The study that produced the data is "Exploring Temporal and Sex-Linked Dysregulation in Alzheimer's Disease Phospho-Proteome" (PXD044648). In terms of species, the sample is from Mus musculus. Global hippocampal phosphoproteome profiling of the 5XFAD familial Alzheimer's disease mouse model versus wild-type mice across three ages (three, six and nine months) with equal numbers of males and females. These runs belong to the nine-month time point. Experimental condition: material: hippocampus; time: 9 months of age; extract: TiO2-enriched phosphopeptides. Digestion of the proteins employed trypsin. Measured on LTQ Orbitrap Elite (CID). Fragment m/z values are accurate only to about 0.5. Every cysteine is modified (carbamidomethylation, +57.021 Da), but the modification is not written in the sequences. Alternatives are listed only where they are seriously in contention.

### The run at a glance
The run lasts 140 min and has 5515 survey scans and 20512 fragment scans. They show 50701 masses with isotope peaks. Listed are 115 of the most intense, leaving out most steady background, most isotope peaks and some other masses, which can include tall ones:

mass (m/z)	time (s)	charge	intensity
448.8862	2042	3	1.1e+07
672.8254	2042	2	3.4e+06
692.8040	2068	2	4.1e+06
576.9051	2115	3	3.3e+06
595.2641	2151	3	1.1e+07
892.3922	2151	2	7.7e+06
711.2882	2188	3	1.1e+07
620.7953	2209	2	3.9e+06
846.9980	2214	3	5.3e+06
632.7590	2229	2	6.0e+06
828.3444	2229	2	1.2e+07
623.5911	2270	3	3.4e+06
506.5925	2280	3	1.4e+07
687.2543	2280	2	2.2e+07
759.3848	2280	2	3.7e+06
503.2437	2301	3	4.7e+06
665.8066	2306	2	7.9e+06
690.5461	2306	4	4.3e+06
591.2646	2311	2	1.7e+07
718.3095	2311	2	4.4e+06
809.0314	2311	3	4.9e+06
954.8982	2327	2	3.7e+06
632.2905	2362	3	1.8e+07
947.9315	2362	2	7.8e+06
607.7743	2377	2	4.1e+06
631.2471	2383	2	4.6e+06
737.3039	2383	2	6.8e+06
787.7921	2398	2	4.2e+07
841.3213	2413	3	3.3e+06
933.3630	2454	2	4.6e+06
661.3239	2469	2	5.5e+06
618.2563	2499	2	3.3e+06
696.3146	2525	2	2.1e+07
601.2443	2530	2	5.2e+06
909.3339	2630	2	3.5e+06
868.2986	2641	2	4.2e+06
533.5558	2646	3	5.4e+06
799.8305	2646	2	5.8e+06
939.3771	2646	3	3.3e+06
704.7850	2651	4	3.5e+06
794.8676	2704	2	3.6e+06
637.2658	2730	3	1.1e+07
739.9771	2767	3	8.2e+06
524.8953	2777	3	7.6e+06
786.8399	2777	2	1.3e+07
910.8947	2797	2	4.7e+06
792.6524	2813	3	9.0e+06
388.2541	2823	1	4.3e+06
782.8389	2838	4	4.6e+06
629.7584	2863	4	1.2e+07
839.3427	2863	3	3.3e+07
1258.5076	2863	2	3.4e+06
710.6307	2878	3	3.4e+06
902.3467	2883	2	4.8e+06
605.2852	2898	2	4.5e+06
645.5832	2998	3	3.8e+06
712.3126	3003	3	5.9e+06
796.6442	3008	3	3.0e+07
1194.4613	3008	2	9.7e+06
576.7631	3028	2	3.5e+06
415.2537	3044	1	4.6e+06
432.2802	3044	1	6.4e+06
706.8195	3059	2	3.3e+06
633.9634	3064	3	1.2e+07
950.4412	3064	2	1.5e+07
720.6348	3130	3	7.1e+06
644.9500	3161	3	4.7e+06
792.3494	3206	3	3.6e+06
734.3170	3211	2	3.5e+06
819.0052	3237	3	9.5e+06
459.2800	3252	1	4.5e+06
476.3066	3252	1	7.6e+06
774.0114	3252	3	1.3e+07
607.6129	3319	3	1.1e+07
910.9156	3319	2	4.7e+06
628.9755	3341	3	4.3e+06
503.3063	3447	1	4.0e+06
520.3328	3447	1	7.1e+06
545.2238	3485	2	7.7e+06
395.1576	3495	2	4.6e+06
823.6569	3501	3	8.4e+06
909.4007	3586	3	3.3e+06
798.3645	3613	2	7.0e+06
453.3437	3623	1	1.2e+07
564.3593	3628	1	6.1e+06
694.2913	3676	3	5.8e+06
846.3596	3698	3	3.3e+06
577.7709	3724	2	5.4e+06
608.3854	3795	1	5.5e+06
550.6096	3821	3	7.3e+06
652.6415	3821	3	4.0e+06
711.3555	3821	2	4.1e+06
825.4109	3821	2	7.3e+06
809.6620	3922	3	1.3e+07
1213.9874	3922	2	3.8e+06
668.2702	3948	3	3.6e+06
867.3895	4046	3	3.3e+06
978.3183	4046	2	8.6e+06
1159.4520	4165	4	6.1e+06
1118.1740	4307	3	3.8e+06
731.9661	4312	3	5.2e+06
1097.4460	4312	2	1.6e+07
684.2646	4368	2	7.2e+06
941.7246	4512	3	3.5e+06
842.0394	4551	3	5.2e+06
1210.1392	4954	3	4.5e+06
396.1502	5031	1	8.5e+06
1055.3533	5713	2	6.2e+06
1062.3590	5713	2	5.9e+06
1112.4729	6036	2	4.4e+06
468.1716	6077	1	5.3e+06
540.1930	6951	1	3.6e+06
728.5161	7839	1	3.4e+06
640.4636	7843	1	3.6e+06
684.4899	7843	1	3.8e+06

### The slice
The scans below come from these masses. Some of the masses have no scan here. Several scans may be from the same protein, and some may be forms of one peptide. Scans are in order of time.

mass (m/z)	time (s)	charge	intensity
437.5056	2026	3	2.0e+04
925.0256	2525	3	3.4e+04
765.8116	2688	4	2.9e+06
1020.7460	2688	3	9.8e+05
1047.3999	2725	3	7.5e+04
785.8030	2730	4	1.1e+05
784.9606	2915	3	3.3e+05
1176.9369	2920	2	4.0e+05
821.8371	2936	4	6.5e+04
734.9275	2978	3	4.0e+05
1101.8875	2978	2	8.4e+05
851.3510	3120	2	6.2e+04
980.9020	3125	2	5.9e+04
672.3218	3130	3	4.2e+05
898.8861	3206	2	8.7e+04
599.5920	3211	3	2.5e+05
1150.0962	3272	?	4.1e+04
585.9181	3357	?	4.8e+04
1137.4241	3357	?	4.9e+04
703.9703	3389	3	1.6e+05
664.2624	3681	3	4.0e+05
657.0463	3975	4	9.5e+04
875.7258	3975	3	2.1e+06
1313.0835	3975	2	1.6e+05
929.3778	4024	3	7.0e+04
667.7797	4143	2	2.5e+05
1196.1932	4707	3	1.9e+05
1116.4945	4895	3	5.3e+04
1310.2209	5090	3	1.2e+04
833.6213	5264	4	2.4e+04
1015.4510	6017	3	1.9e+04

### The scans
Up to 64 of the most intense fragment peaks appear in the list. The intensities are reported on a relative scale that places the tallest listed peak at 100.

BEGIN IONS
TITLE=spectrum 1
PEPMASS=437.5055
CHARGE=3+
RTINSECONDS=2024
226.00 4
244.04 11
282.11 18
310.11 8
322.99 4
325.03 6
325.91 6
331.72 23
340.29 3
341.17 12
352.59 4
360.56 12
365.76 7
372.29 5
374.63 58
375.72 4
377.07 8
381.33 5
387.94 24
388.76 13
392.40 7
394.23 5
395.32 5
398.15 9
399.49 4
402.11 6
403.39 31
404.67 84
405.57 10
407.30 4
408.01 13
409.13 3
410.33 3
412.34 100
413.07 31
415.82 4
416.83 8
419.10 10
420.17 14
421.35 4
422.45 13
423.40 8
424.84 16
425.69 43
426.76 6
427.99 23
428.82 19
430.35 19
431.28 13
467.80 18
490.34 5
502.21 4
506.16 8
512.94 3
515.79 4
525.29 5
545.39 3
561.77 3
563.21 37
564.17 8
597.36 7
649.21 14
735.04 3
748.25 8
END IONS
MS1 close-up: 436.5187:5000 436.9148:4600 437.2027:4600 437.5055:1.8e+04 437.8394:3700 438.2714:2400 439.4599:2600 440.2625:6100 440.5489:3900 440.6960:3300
Peak annotations:
| m/z | ion |
|---|---|
| 377.07 | y3 +DSR |
| 506.16 | y4 +E |
| 563.21 | y5 +G |
| 282.11 | y5(2+) |
| 331.72 | y6(2+) +V |
| 424.84 | y8(2+) +GE |
| 649.21 | b6 |
| 748.25 | b7 +V |
| 374.63 | b7(2+) |
| 403.39 | b8(2+) +G |
| 467.80 | b9(2+) +E |
| 525.29 | b10(2+) +D |
| 244.04 | y2-H2O |
| 404.67 | prec-H3PO4(3+) |
| 564.17 | y5 iso1 |
Proposed peptides:
#1 S(ph)HSAGEVGEDSR	65%
#2 SHS(ph)AGEVGEDSR	35%
Source protein: E3 ubiquitin-protein ligase HECW2 (Hecw2, Q6I6G8)

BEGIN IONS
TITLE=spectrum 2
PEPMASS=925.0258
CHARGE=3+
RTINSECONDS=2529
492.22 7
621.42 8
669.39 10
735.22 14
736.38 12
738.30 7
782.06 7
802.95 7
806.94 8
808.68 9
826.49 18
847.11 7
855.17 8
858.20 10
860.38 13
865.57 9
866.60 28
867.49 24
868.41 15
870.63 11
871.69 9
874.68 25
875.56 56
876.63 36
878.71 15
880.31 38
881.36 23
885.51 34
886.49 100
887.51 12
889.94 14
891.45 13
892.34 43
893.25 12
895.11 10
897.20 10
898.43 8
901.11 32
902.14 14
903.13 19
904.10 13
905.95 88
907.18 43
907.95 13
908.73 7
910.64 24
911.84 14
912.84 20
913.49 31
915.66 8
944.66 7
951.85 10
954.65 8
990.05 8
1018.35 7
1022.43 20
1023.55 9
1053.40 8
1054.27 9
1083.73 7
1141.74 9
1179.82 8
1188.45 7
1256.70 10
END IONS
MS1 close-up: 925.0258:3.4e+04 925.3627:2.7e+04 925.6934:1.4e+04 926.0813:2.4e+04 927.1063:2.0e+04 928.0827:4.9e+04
Peak annotations:
| m/z | ion |
|---|---|
| 492.22 | y4 |
| 621.42 | y5 +E |
| 735.22 | y7 +GG |
| 1022.43 | y10 +GDD |
| 669.39 | y13(2+) +GEE |
| 910.64 | y17(2+) |
| 1018.35 | y19(2+) +ES |
| 1054.27 | y20(2+) +A |
| 1188.45 | y23(2+) +PTA |
| 954.65 | b10 |
| 1141.74 | b23(2+) |
| 1256.70 | b25(2+) +TE |
| 802.95 | b16-H2O(2+) |
| 913.49 | b19-H3PO4(2+) |
| 892.34 | prec-H3PO4(3+) |
Proposed peptides:
#1 QPATPTAAESS(ph)EGEGEEGDDGGETESR	45%
#2 QPATPTAAES(ph)SEGEGEEGDDGGETESR	35%
Source protein: ATPase WRNIP1 (Wrnip1, Q91XU0)

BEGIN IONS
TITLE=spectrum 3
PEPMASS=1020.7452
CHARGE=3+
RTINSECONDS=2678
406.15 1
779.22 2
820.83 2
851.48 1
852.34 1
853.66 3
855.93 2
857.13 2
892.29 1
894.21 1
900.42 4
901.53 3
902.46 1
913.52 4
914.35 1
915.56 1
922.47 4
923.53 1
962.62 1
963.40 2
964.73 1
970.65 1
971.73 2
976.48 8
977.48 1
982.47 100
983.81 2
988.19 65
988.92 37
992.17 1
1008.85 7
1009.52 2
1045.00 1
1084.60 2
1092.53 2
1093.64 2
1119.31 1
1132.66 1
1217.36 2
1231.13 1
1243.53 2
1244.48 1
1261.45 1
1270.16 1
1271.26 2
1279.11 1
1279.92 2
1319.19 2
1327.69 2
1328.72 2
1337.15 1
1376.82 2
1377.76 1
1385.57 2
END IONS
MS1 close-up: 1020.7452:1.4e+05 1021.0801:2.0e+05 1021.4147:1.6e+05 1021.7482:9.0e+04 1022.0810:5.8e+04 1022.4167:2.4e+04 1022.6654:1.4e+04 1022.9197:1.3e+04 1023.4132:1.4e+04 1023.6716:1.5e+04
Peak annotations:
| m/z | ion |
|---|---|
| 1217.36 | y11 |
| 900.42 | y16(2+) |
| 853.66 | y22(3+) |
| 922.47 | b15(2+) |
| 963.40 | y9-H3PO4 |
| 1243.53 | b10-H2O |
| 913.52 | b15-H2O(2+) |
| 1319.19 | b22-H2O(2+) |
| 976.48 | a8 |
| 988.19 | prec-H3PO4(3+) |
| 1244.48 | b10-H2O iso1 |
Proposed peptides:
#1 EEEDKEDEEKPKIEDVGS(ph)DEEDDSGK	99%
Source protein: Heat shock protein HSP 90-beta (Hsp90ab1, P11499)

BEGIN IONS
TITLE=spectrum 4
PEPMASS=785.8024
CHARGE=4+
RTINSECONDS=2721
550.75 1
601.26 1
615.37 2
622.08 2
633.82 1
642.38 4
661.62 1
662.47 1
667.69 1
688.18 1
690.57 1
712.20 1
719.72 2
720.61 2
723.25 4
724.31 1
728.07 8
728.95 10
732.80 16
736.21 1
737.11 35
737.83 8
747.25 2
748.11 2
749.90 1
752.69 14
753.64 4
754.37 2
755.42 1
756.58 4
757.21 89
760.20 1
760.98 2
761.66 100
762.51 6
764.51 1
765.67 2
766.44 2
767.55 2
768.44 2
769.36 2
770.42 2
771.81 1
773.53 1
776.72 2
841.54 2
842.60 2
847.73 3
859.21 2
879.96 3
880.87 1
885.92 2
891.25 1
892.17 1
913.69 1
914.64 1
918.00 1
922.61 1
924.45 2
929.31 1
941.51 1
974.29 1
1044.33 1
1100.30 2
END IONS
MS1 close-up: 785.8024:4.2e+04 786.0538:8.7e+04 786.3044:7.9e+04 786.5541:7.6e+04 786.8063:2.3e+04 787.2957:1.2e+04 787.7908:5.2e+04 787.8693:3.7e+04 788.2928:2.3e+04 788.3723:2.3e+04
Peak annotations:
| m/z | ion |
|---|---|
| 728.95 | b19-H3PO4(3+) |
| 761.66 | prec-H3PO4(4+) |
Proposed peptides:
#1 EEEDKEDEEKPKIEDVGS(ph)DEEDDS(ph)GK	90%
Source protein: Heat shock protein HSP 90-beta (Hsp90ab1, P11499)

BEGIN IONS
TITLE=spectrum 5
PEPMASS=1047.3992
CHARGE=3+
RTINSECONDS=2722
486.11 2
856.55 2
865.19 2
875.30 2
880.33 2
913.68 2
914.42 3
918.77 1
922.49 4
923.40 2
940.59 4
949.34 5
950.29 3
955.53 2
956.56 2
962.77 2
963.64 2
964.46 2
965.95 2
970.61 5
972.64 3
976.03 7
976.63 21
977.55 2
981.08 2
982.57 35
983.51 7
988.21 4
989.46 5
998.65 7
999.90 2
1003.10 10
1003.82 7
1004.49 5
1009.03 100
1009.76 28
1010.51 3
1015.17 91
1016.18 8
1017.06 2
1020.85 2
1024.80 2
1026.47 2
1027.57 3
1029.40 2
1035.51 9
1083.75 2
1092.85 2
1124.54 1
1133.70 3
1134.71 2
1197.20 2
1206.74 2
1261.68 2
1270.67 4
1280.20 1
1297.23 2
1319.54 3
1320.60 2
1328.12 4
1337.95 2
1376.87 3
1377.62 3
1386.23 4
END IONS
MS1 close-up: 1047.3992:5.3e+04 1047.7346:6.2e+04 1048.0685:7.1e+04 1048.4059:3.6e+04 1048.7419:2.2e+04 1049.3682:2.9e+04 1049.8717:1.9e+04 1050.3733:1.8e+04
Peak annotations:
| m/z | ion |
|---|---|
| 486.11 | y4 |
| 940.59 | y16(2+) |
| 875.30 | b7 |
| 865.19 | b14(2+) |
| 922.49 | b15(2+) +D |
| 1015.17 | prec-H3PO4(3+) |
Proposed peptides:
#1 EEEDKEDEEKPKIEDVGS(ph)DEEDDS(ph)GK	99%
Source protein: Heat shock protein HSP 90-beta (Hsp90ab1, P11499)

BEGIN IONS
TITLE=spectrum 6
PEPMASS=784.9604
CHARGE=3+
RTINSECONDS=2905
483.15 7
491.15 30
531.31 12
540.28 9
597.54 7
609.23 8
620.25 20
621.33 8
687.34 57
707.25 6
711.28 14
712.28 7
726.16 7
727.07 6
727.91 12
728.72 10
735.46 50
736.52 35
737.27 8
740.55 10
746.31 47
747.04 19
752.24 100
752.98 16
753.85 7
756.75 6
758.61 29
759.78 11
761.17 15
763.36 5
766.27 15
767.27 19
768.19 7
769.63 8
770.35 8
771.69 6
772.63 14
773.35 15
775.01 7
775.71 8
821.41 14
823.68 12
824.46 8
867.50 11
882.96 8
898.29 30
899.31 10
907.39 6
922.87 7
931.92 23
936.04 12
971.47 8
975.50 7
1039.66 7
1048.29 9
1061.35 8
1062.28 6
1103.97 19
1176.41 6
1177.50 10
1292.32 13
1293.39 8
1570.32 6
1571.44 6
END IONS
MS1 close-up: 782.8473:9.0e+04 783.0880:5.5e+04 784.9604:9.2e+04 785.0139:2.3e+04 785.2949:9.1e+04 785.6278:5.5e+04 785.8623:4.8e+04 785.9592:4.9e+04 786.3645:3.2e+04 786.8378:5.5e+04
Peak annotations:
| m/z | ion |
|---|---|
| 491.15 | y4 |
| 620.25 | y5 +E |
| 898.29 | y7 +DY |
| 1061.35 | y8 +Y |
| 531.31 | y8(2+) |
| 1176.41 | y9 +D |
| 823.68 | y13(2+) |
| 907.39 | y14(2+) +S(ph) |
| 936.04 | y15(2+) +G |
| 971.47 | y16(2+) +A |
| 483.15 | b5 |
| 707.25 | b7 +GS(ph) |
| 1048.29 | b10 +PDE |
| 1177.50 | b11 +E |
| 1292.32 | b12 +D |
| 1570.32 | b14 +YD |
| 867.50 | b15(2+) +Y |
| 931.92 | b16(2+) +E |
| 975.50 | b17(2+) +S |
| 1103.97 | b19(2+) +QE |
| 609.23 | b7-H3PO4 |
| 821.41 | b9-H3PO4 |
| 597.54 | b12-H3PO4(2+) |
| 737.27 | b14-H3PO4(2+) |
| 882.96 | b16-H3PO4(2+) |
| 540.28 | b6 or b11-H3PO4(2+) |
| 766.27 | y6-NH3 or y12-H2O(2+) |
| 752.24 | prec-H3PO4(3+) |
| 621.33 | y5 iso1 |
| 899.31 | y7 iso1 |
| 1062.28 | y8 iso1 |
| 1293.39 | b12 iso1 |
| 1571.44 | b14 iso1 |
Proposed peptides:
#1 PENAAGS(ph)PDEEDYDYESQEK	99%
Source protein: Microtubule-associated protein 1B (Map1b, P14873)

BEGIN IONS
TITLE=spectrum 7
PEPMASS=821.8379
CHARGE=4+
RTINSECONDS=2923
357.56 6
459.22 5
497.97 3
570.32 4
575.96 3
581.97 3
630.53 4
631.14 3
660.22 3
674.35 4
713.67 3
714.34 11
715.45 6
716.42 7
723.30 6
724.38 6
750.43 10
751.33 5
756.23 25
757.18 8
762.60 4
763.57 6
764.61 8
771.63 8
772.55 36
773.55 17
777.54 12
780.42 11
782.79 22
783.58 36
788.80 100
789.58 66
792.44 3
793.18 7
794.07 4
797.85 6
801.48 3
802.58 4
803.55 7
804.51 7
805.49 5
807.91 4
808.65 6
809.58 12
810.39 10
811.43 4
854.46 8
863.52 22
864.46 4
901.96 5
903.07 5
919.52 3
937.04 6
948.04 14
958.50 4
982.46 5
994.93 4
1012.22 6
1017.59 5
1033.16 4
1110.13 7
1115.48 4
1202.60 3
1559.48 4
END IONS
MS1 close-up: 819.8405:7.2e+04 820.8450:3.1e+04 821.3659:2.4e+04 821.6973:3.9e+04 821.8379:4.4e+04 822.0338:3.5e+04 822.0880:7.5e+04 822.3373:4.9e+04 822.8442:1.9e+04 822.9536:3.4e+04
Peak annotations:
| m/z | ion |
|---|---|
| 459.22 | y4 |
| 714.34 | y7 +PSA |
| 958.50 | y9 +ED |
| 1559.48 | b15 |
| 780.42 | b15(2+) |
| 854.46 | y16-H2O(2+) |
| 771.63 | y14(2+) or b15-H2O(2+) |
| 863.52 | y16(2+) or b17-H2O(2+) |
| 715.45 | y7 iso1 |
Proposed peptides:
#1 ELVGDTGSQEGDNEQPSGS(ph)ETEEDPSASPQK	30%
#2 ELVGDTGSQEGDNEQPS(ph)GSETEEDPSASPQK	15%
#3 ELVGDTGSQEGDNEQPSGSET(ph)EEDPSASPQK	10%
Source protein: Small integral membrane protein 13 (Smim13, E9Q942), if the peptide is right

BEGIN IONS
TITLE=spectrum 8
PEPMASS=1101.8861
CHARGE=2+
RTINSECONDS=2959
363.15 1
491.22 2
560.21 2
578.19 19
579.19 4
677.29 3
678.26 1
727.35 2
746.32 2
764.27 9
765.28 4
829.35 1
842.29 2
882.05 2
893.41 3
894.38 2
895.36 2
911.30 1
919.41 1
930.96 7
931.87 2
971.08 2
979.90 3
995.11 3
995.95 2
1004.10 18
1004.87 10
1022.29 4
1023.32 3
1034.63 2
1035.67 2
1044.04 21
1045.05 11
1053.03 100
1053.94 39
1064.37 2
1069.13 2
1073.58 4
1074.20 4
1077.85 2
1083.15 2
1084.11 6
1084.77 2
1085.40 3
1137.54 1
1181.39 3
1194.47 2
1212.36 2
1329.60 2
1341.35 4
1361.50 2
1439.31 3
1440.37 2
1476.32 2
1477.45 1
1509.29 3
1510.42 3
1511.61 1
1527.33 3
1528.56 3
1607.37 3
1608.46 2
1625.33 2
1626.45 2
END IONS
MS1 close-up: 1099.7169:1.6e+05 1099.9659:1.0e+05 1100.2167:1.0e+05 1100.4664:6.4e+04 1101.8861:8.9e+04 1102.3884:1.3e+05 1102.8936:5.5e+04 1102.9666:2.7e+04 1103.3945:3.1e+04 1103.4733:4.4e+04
Peak annotations:
| m/z | ion |
|---|---|
| 363.15 | y3 +TDK |
| 491.22 | y4 +Q |
| 578.19 | y5 +S |
| 677.29 | y6 +V |
| 764.27 | y7 +S |
| 893.41 | y8 +E |
| 1022.29 | y9 +E |
| 1361.50 | y12 +S(ph)GD |
| 1476.32 | y13 +D |
| 979.90 | y17(2+) |
| 842.29 | b7 |
| 1439.31 | b12 |
| 895.36 | y16-H3PO4(2+) |
| 930.96 | y17-H3PO4(2+) |
| 911.30 | b8-H3PO4 |
| 1083.15 | b10-H3PO4 |
| 1212.36 | b11-H3PO4 |
| 1341.35 | b12-H3PO4 |
| 1509.29 | b13-NH3 |
| 1527.33 | b14-H3PO4 |
| 1607.37 | b14-H2O |
| 1053.03 | prec-H3PO4(2+) |
| 579.19 | y5 iso1 |
| 678.26 | y6 iso1 |
| 765.28 | y7 iso1 |
| 894.38 | y8 iso1 |
| 1023.32 | y9 iso1 |
| 1440.37 | b12 iso1 |
| 1477.45 | y13 iso1 |
| 1510.42 | b13-NH3 iso1 |
| 1608.46 | b14-H2O iso1 |
Proposed peptides:
#1 MLAES(ph)DDS(ph)GDEESVSQTDK	99%
Source protein: Oxysterol-binding protein 1 (Osbp, Q3B7Z2)

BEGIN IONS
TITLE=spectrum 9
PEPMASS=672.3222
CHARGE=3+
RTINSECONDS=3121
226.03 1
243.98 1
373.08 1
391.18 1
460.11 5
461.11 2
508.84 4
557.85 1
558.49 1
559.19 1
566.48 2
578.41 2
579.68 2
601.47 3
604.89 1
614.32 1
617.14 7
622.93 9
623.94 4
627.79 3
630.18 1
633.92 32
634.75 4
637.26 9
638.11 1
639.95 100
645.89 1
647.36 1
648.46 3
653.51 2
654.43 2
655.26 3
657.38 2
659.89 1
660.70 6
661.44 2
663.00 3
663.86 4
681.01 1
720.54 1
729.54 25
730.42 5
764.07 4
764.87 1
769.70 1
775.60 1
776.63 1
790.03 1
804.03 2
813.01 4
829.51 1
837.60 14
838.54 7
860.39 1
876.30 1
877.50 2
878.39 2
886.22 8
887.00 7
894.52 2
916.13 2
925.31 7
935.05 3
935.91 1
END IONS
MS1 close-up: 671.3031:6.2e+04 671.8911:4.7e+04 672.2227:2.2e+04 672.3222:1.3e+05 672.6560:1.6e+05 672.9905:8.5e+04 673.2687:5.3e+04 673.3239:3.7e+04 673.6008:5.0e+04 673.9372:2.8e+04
Peak annotations:
| m/z | ion |
|---|---|
| 508.84 | y9(2+) |
| 813.01 | y14(2+) |
| 633.92 | y16(3+) +KF |
| 655.26 | b5 |
| 878.39 | b15(2+) |
| 935.05 | b16(2+) +L |
| 764.07 | y14-H3PO4(2+) |
| 837.60 | y15-H3PO4(2+) |
| 637.26 | b5-H2O |
| 729.54 | y13(2+) or b13-H3PO4(2+) |
| 886.22 | y15(2+) or b16-H3PO4(2+) |
| 639.95 | prec-H3PO4(3+) |
| 638.11 | b5-H2O iso1 |
Proposed peptides:
#1 DKFS(ph)PTQDRPESSTVLK	98%
Source protein: Serine/arginine repetitive matrix protein 2 (Srrm2, Q8BTI8)

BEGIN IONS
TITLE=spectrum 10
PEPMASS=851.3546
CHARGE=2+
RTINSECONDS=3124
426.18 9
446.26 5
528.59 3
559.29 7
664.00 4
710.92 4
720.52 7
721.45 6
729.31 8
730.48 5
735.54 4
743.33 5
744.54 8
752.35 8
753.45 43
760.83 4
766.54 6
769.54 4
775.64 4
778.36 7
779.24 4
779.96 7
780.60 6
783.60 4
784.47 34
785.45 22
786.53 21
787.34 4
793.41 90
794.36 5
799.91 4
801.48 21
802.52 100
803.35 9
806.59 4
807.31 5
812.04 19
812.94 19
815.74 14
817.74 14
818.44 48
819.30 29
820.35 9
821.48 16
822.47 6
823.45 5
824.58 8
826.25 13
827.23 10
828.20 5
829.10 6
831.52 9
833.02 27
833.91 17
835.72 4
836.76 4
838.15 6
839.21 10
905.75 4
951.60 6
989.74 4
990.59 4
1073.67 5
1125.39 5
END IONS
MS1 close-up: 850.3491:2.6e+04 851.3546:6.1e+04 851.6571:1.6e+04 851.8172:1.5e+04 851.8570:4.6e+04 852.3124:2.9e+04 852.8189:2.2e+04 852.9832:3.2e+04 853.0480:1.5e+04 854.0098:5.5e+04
Peak annotations:
| m/z | ion |
|---|---|
| 446.26 | y4 |
| 784.47 | y8 |
| 951.60 | y9 +S(ph) |
| 766.54 | y8-H2O |
| 802.52 | prec-H3PO4(2+) |
| 785.45 | y8 iso1 |
Proposed peptides:
#1 GSHS(ph)QSSS(ph)PGALTLGR	50%
#2 GSHSQS(ph)SS(ph)PGALTLGR	20%
#3 GSHSQSS(ph)S(ph)PGALTLGR	15%
Source protein: Synapsin-1 (Syn1, O88935)

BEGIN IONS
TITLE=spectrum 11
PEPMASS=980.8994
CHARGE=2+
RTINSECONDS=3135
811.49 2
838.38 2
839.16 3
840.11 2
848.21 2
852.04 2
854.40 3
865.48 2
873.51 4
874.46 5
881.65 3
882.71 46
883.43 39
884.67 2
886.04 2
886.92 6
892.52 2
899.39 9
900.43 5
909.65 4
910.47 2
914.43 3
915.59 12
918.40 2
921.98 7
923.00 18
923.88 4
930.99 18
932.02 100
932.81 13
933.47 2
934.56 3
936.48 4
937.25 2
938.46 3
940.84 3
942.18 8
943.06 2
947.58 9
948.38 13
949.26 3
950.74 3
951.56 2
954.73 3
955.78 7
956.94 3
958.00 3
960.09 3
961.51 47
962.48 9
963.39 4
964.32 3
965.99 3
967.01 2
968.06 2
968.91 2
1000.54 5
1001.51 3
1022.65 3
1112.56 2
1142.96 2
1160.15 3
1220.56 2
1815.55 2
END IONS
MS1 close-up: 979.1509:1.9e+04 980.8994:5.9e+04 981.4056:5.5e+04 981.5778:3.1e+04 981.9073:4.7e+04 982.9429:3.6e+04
Peak annotations:
| m/z | ion |
|---|---|
| 899.39 | y8 |
| 1000.54 | y9 +T |
| 961.51 | b7 |
| 1112.56 | y10-NH3 |
| 932.02 | prec-H3PO4(2+) |
| 900.43 | y8 iso1 |
| 962.48 | b7 iso1 |
| 1001.51 | y9 iso1 |
Proposed peptides:
#1 (pyro)-QES(ph)S(ph)EQETPTRGELVK	55%
Source protein: Spectrin beta chain (Sptbn4, Q8VIE5), if the peptide is right

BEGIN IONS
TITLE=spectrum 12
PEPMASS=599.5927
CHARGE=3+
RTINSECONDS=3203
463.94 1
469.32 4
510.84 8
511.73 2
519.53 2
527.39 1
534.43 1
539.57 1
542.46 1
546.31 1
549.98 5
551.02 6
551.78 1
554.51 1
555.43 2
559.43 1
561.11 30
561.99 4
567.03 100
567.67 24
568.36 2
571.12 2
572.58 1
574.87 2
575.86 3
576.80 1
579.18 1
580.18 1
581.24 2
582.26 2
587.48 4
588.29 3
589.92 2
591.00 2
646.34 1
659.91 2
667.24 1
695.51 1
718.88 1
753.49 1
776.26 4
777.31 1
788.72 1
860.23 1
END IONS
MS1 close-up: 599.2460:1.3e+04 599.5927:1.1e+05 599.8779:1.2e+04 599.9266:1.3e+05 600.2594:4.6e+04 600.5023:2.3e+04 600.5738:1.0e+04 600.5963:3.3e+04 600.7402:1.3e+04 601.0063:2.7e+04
Peak annotations:
| m/z | ion |
|---|---|
| 469.32 | y9(2+) |
| 567.03 | prec-H3PO4(3+) |
Proposed peptides:
#1 (pyro)-QES(ph)ADHEGPHSLTLGR	90%
Source protein: Spectrin beta chain (Sptbn4, Q8VIE5)

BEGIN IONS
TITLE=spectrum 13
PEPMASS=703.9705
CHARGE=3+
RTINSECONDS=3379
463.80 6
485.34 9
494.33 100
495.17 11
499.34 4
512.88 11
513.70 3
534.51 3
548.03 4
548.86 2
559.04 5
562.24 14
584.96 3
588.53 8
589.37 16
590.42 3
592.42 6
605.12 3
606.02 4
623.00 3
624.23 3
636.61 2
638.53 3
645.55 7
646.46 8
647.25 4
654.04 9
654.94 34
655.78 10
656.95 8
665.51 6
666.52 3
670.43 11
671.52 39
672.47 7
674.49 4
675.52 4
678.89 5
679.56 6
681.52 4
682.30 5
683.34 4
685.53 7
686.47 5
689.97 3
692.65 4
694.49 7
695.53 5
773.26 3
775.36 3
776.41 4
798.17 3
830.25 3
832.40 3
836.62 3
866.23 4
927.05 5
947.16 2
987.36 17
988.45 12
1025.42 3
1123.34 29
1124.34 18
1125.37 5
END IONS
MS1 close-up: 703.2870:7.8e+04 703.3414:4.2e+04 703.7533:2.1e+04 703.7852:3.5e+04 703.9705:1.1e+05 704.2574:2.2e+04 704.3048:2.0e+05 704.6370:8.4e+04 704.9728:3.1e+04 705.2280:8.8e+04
Peak annotations:
| m/z | ion |
|---|---|
| 775.36 | y7 |
| 987.36 | y9 +PD |
| 494.33 | y9(2+) |
| 592.42 | y11(2+) +PV |
| 798.17 | b7 |
| 512.88 | b9(2+) +EP |
| 1123.34 | b10 +V |
| 670.43 | y6-H2O |
| 485.34 | y9-H2O(2+) |
| 1025.42 | b10-H3PO4 |
| 562.24 | b10(2+) or b11-H3PO4(2+) |
| 671.52 | prec-H3PO4(3+) |
| 988.45 | y9 iso1 |
| 1124.34 | b10 iso1 |
Proposed peptides:
#1 ASLS(ph)PM(ox)DEPVPDSESPVEK	75%
#2 AS(ph)LSPM(ox)DEPVPDSESPVEK	15%
Source protein: Microtubule-associated protein 1B (Map1b, P14873)

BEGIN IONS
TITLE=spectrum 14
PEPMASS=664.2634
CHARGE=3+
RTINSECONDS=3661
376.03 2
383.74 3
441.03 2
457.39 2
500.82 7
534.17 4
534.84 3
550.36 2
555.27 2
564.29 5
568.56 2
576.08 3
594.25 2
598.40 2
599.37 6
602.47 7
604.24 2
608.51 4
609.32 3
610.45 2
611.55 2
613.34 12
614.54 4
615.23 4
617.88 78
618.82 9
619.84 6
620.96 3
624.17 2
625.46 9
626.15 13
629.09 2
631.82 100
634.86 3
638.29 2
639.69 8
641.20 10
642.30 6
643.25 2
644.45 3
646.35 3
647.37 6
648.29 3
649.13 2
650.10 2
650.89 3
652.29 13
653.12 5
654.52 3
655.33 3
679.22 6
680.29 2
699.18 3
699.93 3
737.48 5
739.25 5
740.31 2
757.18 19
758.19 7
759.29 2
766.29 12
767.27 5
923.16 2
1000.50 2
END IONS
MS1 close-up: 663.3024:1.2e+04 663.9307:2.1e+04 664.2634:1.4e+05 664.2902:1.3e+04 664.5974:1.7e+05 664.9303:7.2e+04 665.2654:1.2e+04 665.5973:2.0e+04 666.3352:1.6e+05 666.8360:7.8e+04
Peak annotations:
| m/z | ion |
|---|---|
| 376.03 | y4 |
| 679.22 | y7 +DST |
| 766.29 | y8 +S |
| 534.17 | y11(2+) +PGF |
| 617.88 | y12(2+) +S(ph) |
| 699.18 | y13(2+) +Y |
| 757.18 | b6 |
| 613.34 | b10(2+) |
| 631.82 | prec-H3PO4(3+) |
| 680.29 | y7 iso1 |
| 758.19 | b6 iso1 |
| 767.27 | y8 iso1 |
Proposed peptides:
#1 ESS(ph)PLYS(ph)PGFSDSTSAAK	75%
#2 ES(ph)SPLYS(ph)PGFSDSTSAAK	20%
Source protein: Microtubule-associated protein 1B (Map1b, P14873)

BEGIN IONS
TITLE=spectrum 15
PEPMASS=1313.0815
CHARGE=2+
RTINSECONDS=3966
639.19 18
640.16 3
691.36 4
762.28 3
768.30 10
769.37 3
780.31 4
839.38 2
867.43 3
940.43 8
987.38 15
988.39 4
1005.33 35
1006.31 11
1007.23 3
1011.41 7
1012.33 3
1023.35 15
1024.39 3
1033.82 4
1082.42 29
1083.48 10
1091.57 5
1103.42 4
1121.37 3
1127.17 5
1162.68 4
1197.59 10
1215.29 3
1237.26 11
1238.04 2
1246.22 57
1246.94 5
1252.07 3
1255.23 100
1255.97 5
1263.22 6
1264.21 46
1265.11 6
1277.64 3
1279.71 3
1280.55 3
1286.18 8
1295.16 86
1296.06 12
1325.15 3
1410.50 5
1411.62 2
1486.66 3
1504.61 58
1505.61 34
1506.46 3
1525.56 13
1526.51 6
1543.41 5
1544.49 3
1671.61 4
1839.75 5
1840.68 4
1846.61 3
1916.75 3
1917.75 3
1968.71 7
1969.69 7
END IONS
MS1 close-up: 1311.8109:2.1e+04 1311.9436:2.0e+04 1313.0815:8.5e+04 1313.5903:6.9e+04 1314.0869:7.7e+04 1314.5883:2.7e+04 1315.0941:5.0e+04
Peak annotations:
| m/z | ion |
|---|---|
| 639.19 | y5 |
| 768.30 | y6 +E |
| 940.43 | y8 +TA |
| 1011.41 | y9 +A |
| 1082.42 | y10 +A |
| 1197.59 | y11 +D |
| 1504.61 | y14 +PPI |
| 1671.61 | y15 +S(ph) |
| 1916.75 | y18 +ASS |
| 1091.57 | y20(2+) +HQ |
| 1127.17 | y21(2+) +A |
| 1162.68 | y22(2+) +A |
| 780.31 | b8 |
| 867.43 | b9 +S |
| 1121.37 | b11 +SS(ph) |
| 1486.66 | y14-H2O |
| 691.36 | b7-H2O |
| 762.28 | b8-H2O |
| 1023.35 | b11-H3PO4 |
| 1410.50 | b14-H2O |
| 1525.56 | b15-H2O |
| 1839.75 | b19-H2O |
| 1968.71 | b20-H2O |
| 1264.21 | prec-H3PO4(2+) |
| 640.16 | y5 iso1 |
| 769.37 | y6 iso1 |
| 1012.33 | y9 iso1 |
| 1024.39 | b11-H3PO4 iso1 |
| 1083.48 | y10 iso1 |
| 1505.61 | y14 iso1 |
| 1917.75 | y18 iso1 |
Proposed peptides:
#1 ETAAAHQASSS(ph)PPIDAATAEPYGFR	90%
#2 ETAAAHQASS(ph)SPPIDAATAEPYGFR	5%
Source protein: Microtubule-associated protein 1B (Map1b, P14873)

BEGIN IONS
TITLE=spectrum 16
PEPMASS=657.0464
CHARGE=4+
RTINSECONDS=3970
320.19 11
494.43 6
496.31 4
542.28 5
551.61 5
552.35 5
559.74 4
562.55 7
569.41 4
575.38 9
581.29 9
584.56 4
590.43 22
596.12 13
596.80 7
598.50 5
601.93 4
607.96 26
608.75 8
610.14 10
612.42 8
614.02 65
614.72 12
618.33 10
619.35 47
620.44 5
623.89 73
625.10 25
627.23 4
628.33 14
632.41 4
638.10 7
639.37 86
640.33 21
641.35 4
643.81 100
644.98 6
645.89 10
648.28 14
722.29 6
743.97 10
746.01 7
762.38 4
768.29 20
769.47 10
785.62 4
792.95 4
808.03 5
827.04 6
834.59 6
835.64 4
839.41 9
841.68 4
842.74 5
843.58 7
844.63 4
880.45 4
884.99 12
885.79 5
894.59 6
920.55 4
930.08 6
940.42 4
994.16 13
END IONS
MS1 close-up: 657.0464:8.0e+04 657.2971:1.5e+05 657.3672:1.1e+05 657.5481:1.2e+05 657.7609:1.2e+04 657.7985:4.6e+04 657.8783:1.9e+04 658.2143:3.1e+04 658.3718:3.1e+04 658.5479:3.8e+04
The same neutral mass as scan 15, in a different charge state and at about the same time. Recurring here: that scan's y5, y6 and y8.
Peak annotations:
| m/z | ion |
|---|---|
| 542.28 | y4 |
| 639.37 | y5 +P |
| 320.19 | y5(2+) |
| 768.29 | y6 +E |
| 839.41 | y7 +A |
| 940.42 | y8 +T |
| 581.29 | b6 |
| 610.14 | b12(2+) |
| 808.03 | b16(2+) |
| 994.16 | b20(2+) |
| 743.97 | y14-H2O(2+) |
| 762.38 | b8-H2O |
| 884.99 | b18-H2O(2+) |
| 640.33 | y5 iso1 |
| 769.47 | y6 iso1 |
Proposed peptides:
#1 ETAAAHQASSS(ph)PPIDAATAEPYGFR	50%
#2 ETAAAHQAS(ph)SSPPIDAATAEPYGFR	15%
#3 ETAAAHQASS(ph)SPPIDAATAEPYGFR	15%
Source protein: Microtubule-associated protein 1B (Map1b, P14873)

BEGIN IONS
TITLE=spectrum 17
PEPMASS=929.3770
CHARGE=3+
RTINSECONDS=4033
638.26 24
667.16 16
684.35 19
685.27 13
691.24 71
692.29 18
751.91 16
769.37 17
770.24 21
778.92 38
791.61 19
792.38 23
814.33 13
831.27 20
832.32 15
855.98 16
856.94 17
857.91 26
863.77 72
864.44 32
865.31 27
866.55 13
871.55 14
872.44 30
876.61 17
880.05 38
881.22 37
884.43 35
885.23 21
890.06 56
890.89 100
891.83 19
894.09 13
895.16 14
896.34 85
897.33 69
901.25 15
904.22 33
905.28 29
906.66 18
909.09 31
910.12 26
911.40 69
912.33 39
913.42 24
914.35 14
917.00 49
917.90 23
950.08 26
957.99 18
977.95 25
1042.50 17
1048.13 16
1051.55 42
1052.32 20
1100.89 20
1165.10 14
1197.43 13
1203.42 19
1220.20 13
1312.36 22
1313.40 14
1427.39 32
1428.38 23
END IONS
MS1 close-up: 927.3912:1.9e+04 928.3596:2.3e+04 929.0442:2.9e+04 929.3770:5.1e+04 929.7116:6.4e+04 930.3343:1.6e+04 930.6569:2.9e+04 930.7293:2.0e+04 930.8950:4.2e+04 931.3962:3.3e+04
Peak annotations:
| m/z | ion |
|---|---|
| 691.24 | y7 |
| 792.38 | y8 +T |
| 855.98 | y16(2+) |
| 977.95 | y18(2+) +ED |
| 1051.55 | y19(2+) +F |
| 1100.89 | y20(2+) +V |
| 1165.10 | y21(2+) +Q |
| 684.35 | b6 |
| 831.27 | b7 +F |
| 1203.42 | b11 |
| 884.43 | b15(2+) |
| 1048.13 | b18(2+) +PET |
| 1197.43 | b21(2+) +PDS |
| 864.44 | y17-H3PO4(2+) |
| 814.33 | b7-NH3 |
| 751.91 | b14-H3PO4(2+) |
| 896.34 | prec-H3PO4(3+) |
| 692.29 | y7 iso1 |
Proposed peptides:
#1 QSQIQVFEDGADT(ph)TS(ph)PETPDSSASK via the M+1 peak	55%
#2 QSQIQVFEDGADTT(ph)S(ph)PETPDSSASK via the M+1 peak	20%
#3 QSQIQVFEDGADTTS(ph)PET(ph)PDSSASK via the M+1 peak	5%
Source protein: Dynactin subunit 1 (Dctn1, O08788), if the peptide is right

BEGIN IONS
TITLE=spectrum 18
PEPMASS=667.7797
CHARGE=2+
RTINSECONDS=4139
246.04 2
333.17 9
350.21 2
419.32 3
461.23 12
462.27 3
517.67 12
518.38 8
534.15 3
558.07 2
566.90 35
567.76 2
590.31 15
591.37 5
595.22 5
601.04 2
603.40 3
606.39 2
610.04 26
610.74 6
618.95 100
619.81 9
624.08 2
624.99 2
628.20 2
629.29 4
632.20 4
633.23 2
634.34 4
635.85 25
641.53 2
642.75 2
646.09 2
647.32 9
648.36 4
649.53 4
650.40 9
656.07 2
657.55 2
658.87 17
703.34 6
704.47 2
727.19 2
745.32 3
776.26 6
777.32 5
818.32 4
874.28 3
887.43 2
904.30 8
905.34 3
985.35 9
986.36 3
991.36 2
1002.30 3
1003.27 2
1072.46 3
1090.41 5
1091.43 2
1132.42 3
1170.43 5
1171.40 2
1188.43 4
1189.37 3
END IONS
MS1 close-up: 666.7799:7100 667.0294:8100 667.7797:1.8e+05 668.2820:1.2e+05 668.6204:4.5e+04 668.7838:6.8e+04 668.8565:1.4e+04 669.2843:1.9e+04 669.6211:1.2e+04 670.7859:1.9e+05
Peak annotations:
| m/z | ion |
|---|---|
| 333.17 | y3 +SVK |
| 461.23 | y4 +Q |
| 590.31 | y5 +E |
| 703.34 | y6 +L |
| 818.32 | y7 +D |
| 985.35 | y8 +S(ph) |
| 1132.42 | y9 +F |
| 566.90 | y9(2+) |
| 350.21 | b3 +SDF |
| 632.20 | b5 +S(ph)D |
| 745.32 | b6 +L |
| 874.28 | b7 +E |
| 1002.30 | b8 +Q |
| 1188.43 | b10 +SV |
| 887.43 | y8-H3PO4 |
| 517.67 | y9-H3PO4(2+) |
| 534.15 | b5-H3PO4 |
| 647.32 | b6-H3PO4 |
| 727.19 | b6-H2O |
| 776.26 | b7-H3PO4 |
| 904.30 | b8-H3PO4 |
| 991.36 | b9-H3PO4 |
| 1072.46 | b9-NH3 |
| 1090.41 | b10-H3PO4 |
| 1170.43 | b10-H2O |
| 618.95 | prec-H3PO4(2+) |
| 658.87 | prec-H2O(2+) |
| 462.27 | y4 iso1 |
| 591.37 | y5 iso1 |
| 633.23 | b5 iso1 |
| 648.36 | b6-H3PO4 iso1 |
| 704.47 | y6 iso1 |
| 905.34 | b8-H3PO4 iso1 |
| 986.36 | y8 iso1 |
| 1003.27 | b8 iso1 |
| 1091.43 | b10-H3PO4 iso1 |
| 1189.37 | b10 iso1 |
Proposed peptides:
#1 SDFS(ph)DLEQSVK	99%
Source protein: Semaphorin-4D (Sema4d, O09126)

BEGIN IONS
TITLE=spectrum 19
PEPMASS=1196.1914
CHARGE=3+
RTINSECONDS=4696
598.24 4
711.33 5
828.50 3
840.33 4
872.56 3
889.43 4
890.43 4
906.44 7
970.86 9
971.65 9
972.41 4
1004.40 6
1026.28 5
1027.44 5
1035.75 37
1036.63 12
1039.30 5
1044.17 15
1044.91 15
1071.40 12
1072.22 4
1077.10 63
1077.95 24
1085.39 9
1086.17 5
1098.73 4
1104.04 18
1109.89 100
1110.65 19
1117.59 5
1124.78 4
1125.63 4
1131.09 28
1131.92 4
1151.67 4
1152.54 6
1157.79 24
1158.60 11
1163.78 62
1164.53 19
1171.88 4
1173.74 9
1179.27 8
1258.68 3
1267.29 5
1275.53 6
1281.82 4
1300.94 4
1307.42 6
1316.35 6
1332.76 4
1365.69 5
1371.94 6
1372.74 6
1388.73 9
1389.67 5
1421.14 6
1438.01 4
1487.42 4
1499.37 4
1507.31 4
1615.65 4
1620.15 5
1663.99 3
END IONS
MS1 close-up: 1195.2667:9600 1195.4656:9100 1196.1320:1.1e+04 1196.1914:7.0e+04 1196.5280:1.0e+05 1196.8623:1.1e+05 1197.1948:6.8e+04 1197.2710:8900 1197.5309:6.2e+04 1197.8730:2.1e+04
Peak annotations:
| m/z | ion |
|---|---|
| 889.43 | y8 |
| 1004.40 | y9 +D |
| 1117.59 | y10 +L |
| 1275.53 | y12 +SA |
| 1388.73 | y13 +L |
| 828.50 | y16(2+) +PAV |
| 906.44 | y17(2+) +R |
| 970.86 | y18(2+) +E |
| 1035.75 | y19(2+) +E |
| 1085.39 | y20(2+) +V |
| 1281.82 | y23(2+) +S(ph)PE |
| 1663.99 | y30(2+) |
| 1109.89 | y30(3+) |
| 1258.68 | y12-NH3 |
| 1316.35 | y24-H3PO4(2+) |
| 1071.40 | y29-H2O(3+) |
| 598.24 | b6-H2O |
| 711.33 | b7-H2O |
| 840.33 | b8-H2O |
| 1077.10 | y29(3+) or y30-H3PO4(3+) |
| 1163.78 | prec-H3PO4(3+) |
| 1389.67 | y13 iso1 |
Proposed peptides:
#1 EMPGSNIES(ph)S(ph)PEVEERPAVLSALDQSQSQPSK	45%
#2 EMPGS(ph)NIESS(ph)PEVEERPAVLSALDQSQSQPSK	35%
#3 EMPGS(ph)NIES(ph)SPEVEERPAVLSALDQSQSQPSK	5%
Source protein: Serine/arginine repetitive matrix protein 2 (Srrm2, Q8BTI8)

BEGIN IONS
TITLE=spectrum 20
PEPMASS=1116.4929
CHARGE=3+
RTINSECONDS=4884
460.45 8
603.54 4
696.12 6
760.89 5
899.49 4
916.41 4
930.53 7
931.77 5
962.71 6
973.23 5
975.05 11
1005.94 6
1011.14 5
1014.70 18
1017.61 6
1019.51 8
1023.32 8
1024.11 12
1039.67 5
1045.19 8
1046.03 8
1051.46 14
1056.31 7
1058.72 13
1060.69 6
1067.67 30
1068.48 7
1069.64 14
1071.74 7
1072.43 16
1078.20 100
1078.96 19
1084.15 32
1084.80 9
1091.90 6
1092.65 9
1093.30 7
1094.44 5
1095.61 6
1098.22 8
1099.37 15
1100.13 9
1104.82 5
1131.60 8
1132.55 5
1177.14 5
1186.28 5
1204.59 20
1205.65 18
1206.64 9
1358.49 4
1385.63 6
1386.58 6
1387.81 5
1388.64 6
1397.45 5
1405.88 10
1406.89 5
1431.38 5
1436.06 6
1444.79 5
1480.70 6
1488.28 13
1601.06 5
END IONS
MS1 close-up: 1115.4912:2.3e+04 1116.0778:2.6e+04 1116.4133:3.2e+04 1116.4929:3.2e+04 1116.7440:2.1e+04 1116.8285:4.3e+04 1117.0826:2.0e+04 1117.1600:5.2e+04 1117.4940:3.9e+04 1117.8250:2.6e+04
Peak annotations:
| m/z | ion |
|---|---|
| 1204.59 | y10 |
| 1385.63 | y11 +T(ph) |
| 930.53 | y15(2+) |
| 1405.88 | y24(2+) |
| 916.41 | b8 |
| 1017.61 | b9 +T |
| 1131.60 | b10 +N |
| 1444.79 | b24(2+) |
| 1388.64 | y12-H3PO4 |
| 1051.46 | y17-H2O(2+) |
| 899.49 | b8-NH3 |
| 696.12 | b13-H3PO4(2+) |
| 1023.32 | b18-H3PO4(2+) |
| 1431.38 | b25-H3PO4(2+) |
| 1072.43 | b18(2+) or b19-H3PO4(2+) |
| 1084.15 | prec-H3PO4(3+) |
| 1132.55 | b10 iso1 |
| 1205.65 | y10 iso1 |
| 1386.58 | y11 iso1 |
Proposed peptides:
#1 KLES(ph)PPPSTNPFLEDETT(ph)PEM(ox)EELALEK	70%
#2 KLES(ph)PPPSTNPFLEDET(ph)TPEM(ox)EELALEK	10%
#3 KLESPPPS(ph)TNPFLEDETT(ph)PEM(ox)EELALEK	10%
Source protein: Vacuolar protein sorting-associated protein 53 homolog (Vps53, Q8CCB4)

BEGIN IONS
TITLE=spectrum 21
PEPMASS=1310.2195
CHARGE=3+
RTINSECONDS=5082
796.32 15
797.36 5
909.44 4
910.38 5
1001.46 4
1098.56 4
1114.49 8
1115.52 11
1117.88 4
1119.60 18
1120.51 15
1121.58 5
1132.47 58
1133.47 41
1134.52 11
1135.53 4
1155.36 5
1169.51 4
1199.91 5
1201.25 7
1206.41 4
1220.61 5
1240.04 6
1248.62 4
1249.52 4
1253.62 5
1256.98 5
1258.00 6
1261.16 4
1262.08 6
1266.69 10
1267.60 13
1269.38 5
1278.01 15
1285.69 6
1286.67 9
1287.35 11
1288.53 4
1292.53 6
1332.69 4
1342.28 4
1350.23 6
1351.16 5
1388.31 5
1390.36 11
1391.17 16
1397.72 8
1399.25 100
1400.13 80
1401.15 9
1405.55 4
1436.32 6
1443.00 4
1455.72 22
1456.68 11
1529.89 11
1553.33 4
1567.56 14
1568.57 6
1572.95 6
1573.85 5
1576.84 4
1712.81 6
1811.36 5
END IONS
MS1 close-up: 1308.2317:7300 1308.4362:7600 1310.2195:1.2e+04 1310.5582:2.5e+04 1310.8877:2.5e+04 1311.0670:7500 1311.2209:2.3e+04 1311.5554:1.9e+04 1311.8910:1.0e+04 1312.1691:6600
Peak annotations:
| m/z | ion |
|---|---|
| 796.32 | y8 |
| 909.44 | y9 +L |
| 1119.60 | y11 +PL |
| 1248.62 | y12 +E |
| 1399.25 | y25(2+) |
| 1455.72 | y26(2+) +I |
| 1132.47 | b11 |
| 1712.81 | b31(2+) |
| 1350.23 | y25-H3PO4(2+) |
| 1001.46 | b10-H2O |
| 1114.49 | b11-H2O |
| 1115.52 | b11-NH3 |
| 1390.36 | y25-H2O(2+) or y25-NH3(2+) |
| 1567.56 | b28(2+) or y29-H3PO4(2+) |
| 1278.01 | prec-H3PO4(3+) |
| 797.36 | y8 iso1 |
| 1120.51 | y11 iso1 |
| 1133.47 | b11 iso1 |
| 1249.52 | y12 iso1 |
Proposed peptides:
#1 LPQSGSQSSM(ox)IPS(ph)PPEDDEEEDNDEPLLSGFGDVSK	90%
Source protein: Rab GTPase-activating protein 1 (Rabgap1, A2AWA9)

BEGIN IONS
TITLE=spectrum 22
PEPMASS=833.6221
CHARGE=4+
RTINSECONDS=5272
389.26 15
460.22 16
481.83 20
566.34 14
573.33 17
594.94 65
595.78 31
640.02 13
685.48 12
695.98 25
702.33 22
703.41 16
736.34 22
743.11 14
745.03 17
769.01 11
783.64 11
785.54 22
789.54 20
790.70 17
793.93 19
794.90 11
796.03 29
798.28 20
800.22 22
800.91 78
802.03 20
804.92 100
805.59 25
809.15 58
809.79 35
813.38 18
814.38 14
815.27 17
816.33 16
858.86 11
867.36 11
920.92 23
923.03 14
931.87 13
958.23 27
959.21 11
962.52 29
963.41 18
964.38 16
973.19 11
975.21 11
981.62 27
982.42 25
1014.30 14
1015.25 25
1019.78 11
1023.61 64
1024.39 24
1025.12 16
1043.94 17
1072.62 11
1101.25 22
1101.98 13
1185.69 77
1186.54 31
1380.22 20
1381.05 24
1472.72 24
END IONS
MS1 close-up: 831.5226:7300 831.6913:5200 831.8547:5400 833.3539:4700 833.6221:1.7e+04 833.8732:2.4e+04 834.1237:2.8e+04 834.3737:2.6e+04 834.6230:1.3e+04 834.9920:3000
Peak annotations:
| m/z | ion |
|---|---|
| 389.26 | y3 +LEK |
| 460.22 | y4 +A |
| 573.33 | y5 +L |
| 702.33 | y6 +E |
| 962.52 | y8 +ME |
| 481.83 | y8(2+) |
| 594.94 | y10(2+) +PE |
| 1101.25 | y18(2+) |
| 745.03 | b13(2+) |
| 867.36 | b15(2+) +ED |
| 931.87 | b16(2+) +E |
| 1072.62 | b18(2+) +TT(ph) |
| 1185.69 | b20(2+) +PE |
| 1380.22 | b23(2+) +MEE |
| 813.38 | y7-H2O |
| 695.98 | b13-H3PO4(2+) |
| 1023.61 | b18-H3PO4(2+) |
| 685.48 | y11(2+) or y6-NH3 |
| 809.15 | prec-H3PO4(4+) |
| 963.41 | y8 iso1 |
Proposed peptides:
#1 KLES(ph)PPPSTNPFLEDETT(ph)PEMEELALEK	50%
#2 KLES(ph)PPPSTNPFLEDET(ph)TPEMEELALEK	10%
#3 KLESPPPS(ph)TNPFLEDETT(ph)PEMEELALEK	10%
#4 KLES(ph)PPPS(ph)TNPFLEDETTPEMEELALEK	5%
Source protein: Vacuolar protein sorting-associated protein 53 homolog (Vps53, Q8CCB4), if the peptide is right

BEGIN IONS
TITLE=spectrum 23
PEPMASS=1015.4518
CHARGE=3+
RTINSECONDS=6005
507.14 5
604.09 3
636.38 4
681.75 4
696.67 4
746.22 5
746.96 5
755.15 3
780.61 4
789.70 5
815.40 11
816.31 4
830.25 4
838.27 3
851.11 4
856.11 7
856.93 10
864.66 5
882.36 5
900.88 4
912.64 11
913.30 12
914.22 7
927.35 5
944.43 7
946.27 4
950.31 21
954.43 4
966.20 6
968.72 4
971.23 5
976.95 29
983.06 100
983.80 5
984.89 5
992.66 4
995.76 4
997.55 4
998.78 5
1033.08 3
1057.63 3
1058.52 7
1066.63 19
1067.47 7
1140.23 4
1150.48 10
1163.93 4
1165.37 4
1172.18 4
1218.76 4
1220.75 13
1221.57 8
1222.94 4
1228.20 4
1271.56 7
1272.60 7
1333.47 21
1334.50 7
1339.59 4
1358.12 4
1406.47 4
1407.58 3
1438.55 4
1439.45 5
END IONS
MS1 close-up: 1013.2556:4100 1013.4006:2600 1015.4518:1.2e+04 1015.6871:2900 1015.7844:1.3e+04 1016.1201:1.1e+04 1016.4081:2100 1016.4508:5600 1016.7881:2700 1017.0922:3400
Peak annotations:
| m/z | ion |
|---|---|
| 507.14 | y5 |
| 882.36 | y8 +DFL |
| 1271.56 | y11 +PYE |
| 1438.55 | y12 +S(ph) |
| 1066.63 | y19(2+) |
| 1228.20 | y21(2+) +RS(ph) |
| 746.22 | b6 |
| 913.30 | b7 +S(ph) |
| 815.40 | b7-H3PO4 |
| 755.15 | b14-H3PO4(2+) |
| 838.27 | b15-H3PO4(2+) |
| 1033.08 | b18-H3PO4(2+) |
| 1163.93 | b20-H3PO4(2+) |
| 912.64 | y16(2+) or b8-H3PO4 |
| 1220.75 | b21-H3PO4(2+) or b10 |
| 1333.47 | b11 or y23(2+) |
| 983.06 | prec-H3PO4(3+) |
| 816.31 | b7-H3PO4 iso1 |
| 914.22 | b7 iso1 |
Proposed peptides:
#1 VLS(ph)PLRS(ph)PPLLGSES(ph)PYEDFLSADSK	70%
#2 VLS(ph)PLRS(ph)PPLLGS(ph)ESPYEDFLSADSK	10%
Source protein: Microtubule-associated protein 1B (Map1b, P14873)

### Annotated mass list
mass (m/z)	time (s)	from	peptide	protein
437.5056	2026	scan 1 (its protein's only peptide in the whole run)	S(ph)HSAGEVGEDSR (site uncertain)	Hecw2 (rests on one peptide)
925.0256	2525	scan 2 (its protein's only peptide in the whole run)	QPATPTAAESS(ph)EGEGEEGDDGGETESR (site uncertain)	Wrnip1 (rests on one peptide)
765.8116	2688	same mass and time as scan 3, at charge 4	EEEDKEDEEKPKIEDVGS(ph)DEEDDSGK	Hsp90ab1
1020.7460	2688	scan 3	EEEDKEDEEKPKIEDVGS(ph)DEEDDSGK	Hsp90ab1
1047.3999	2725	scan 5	EEEDKEDEEKPKIEDVGS(ph)DEEDDS(ph)GK	Hsp90ab1
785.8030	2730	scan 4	EEEDKEDEEKPKIEDVGS(ph)DEEDDS(ph)GK	Hsp90ab1
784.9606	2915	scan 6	PENAAGS(ph)PDEEDYDYESQEK	Map1b
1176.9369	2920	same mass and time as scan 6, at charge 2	PENAAGS(ph)PDEEDYDYESQEK	Map1b
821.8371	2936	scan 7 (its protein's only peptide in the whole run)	ELVGDTGSQEGDNEQPSGS(ph)ETEEDPSASPQK (only a guess)	Smim13, if the peptide is right (rests on one peptide)
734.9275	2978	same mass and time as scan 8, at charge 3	MLAES(ph)DDS(ph)GDEESVSQTDK	Osbp
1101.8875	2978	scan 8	MLAES(ph)DDS(ph)GDEESVSQTDK	Osbp
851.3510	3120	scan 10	GSHS(ph)QSSS(ph)PGALTLGR (site uncertain)	Syn1
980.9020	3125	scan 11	(pyro)-QES(ph)S(ph)EQETPTRGELVK (uncertain)	Sptbn4, if the peptide is right
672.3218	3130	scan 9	DKFS(ph)PTQDRPESSTVLK	Srrm2
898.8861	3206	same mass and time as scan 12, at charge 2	(pyro)-QES(ph)ADHEGPHSLTLGR	Sptbn4
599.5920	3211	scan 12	(pyro)-QES(ph)ADHEGPHSLTLGR	Sptbn4
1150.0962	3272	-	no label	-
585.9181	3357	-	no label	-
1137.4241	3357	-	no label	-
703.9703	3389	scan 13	ASLS(ph)PM(ox)DEPVPDSESPVEK (site uncertain)	Map1b
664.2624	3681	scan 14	ESS(ph)PLYS(ph)PGFSDSTSAAK (site uncertain)	Map1b
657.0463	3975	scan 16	ETAAAHQASSS(ph)PPIDAATAEPYGFR (site uncertain)	Map1b
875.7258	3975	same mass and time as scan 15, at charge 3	ETAAAHQASSS(ph)PPIDAATAEPYGFR (site uncertain)	Map1b
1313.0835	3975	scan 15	ETAAAHQASSS(ph)PPIDAATAEPYGFR (site uncertain)	Map1b
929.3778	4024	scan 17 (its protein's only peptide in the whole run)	QSQIQVFEDGADT(ph)TS(ph)PETPDSSASK via the M+1 peak (uncertain)	Dctn1, if the peptide is right (rests on one peptide)
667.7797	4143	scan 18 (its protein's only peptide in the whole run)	SDFS(ph)DLEQSVK	Sema4d (rests on one peptide)
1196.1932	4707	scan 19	EMPGSNIES(ph)S(ph)PEVEERPAVLSALDQSQSQPSK (site uncertain)	Srrm2
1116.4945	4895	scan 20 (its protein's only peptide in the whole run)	KLES(ph)PPPSTNPFLEDETT(ph)PEM(ox)EELALEK (site uncertain)	Vps53 (rests on one peptide)
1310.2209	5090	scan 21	LPQSGSQSSM(ox)IPS(ph)PPEDDEEEDNDEPLLSGFGDVSK	Rabgap1
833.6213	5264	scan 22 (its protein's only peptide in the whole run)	KLES(ph)PPPSTNPFLEDETT(ph)PEMEELALEK (uncertain)	Vps53, if the peptide is right (rests on one peptide)
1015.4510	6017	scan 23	VLS(ph)PLRS(ph)PPLLGSES(ph)PYEDFLSADSK (site uncertain)	Map1b

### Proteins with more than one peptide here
- Scans 6, 13, 14, 15, 16 and 23: 5 peptides of Microtubule-associated protein 1B (Map1b, P14873). These scans cover residues 1370-1414, 1787-1829 and 1871-1890 of its 2464 residues.
- Scans 9 and 19: 2 peptides of Serine/arginine repetitive matrix protein 2 (Srrm2, Q8BTI8). These scans cover residues 1148-1164 and 1221-1252 of its 2703 residues.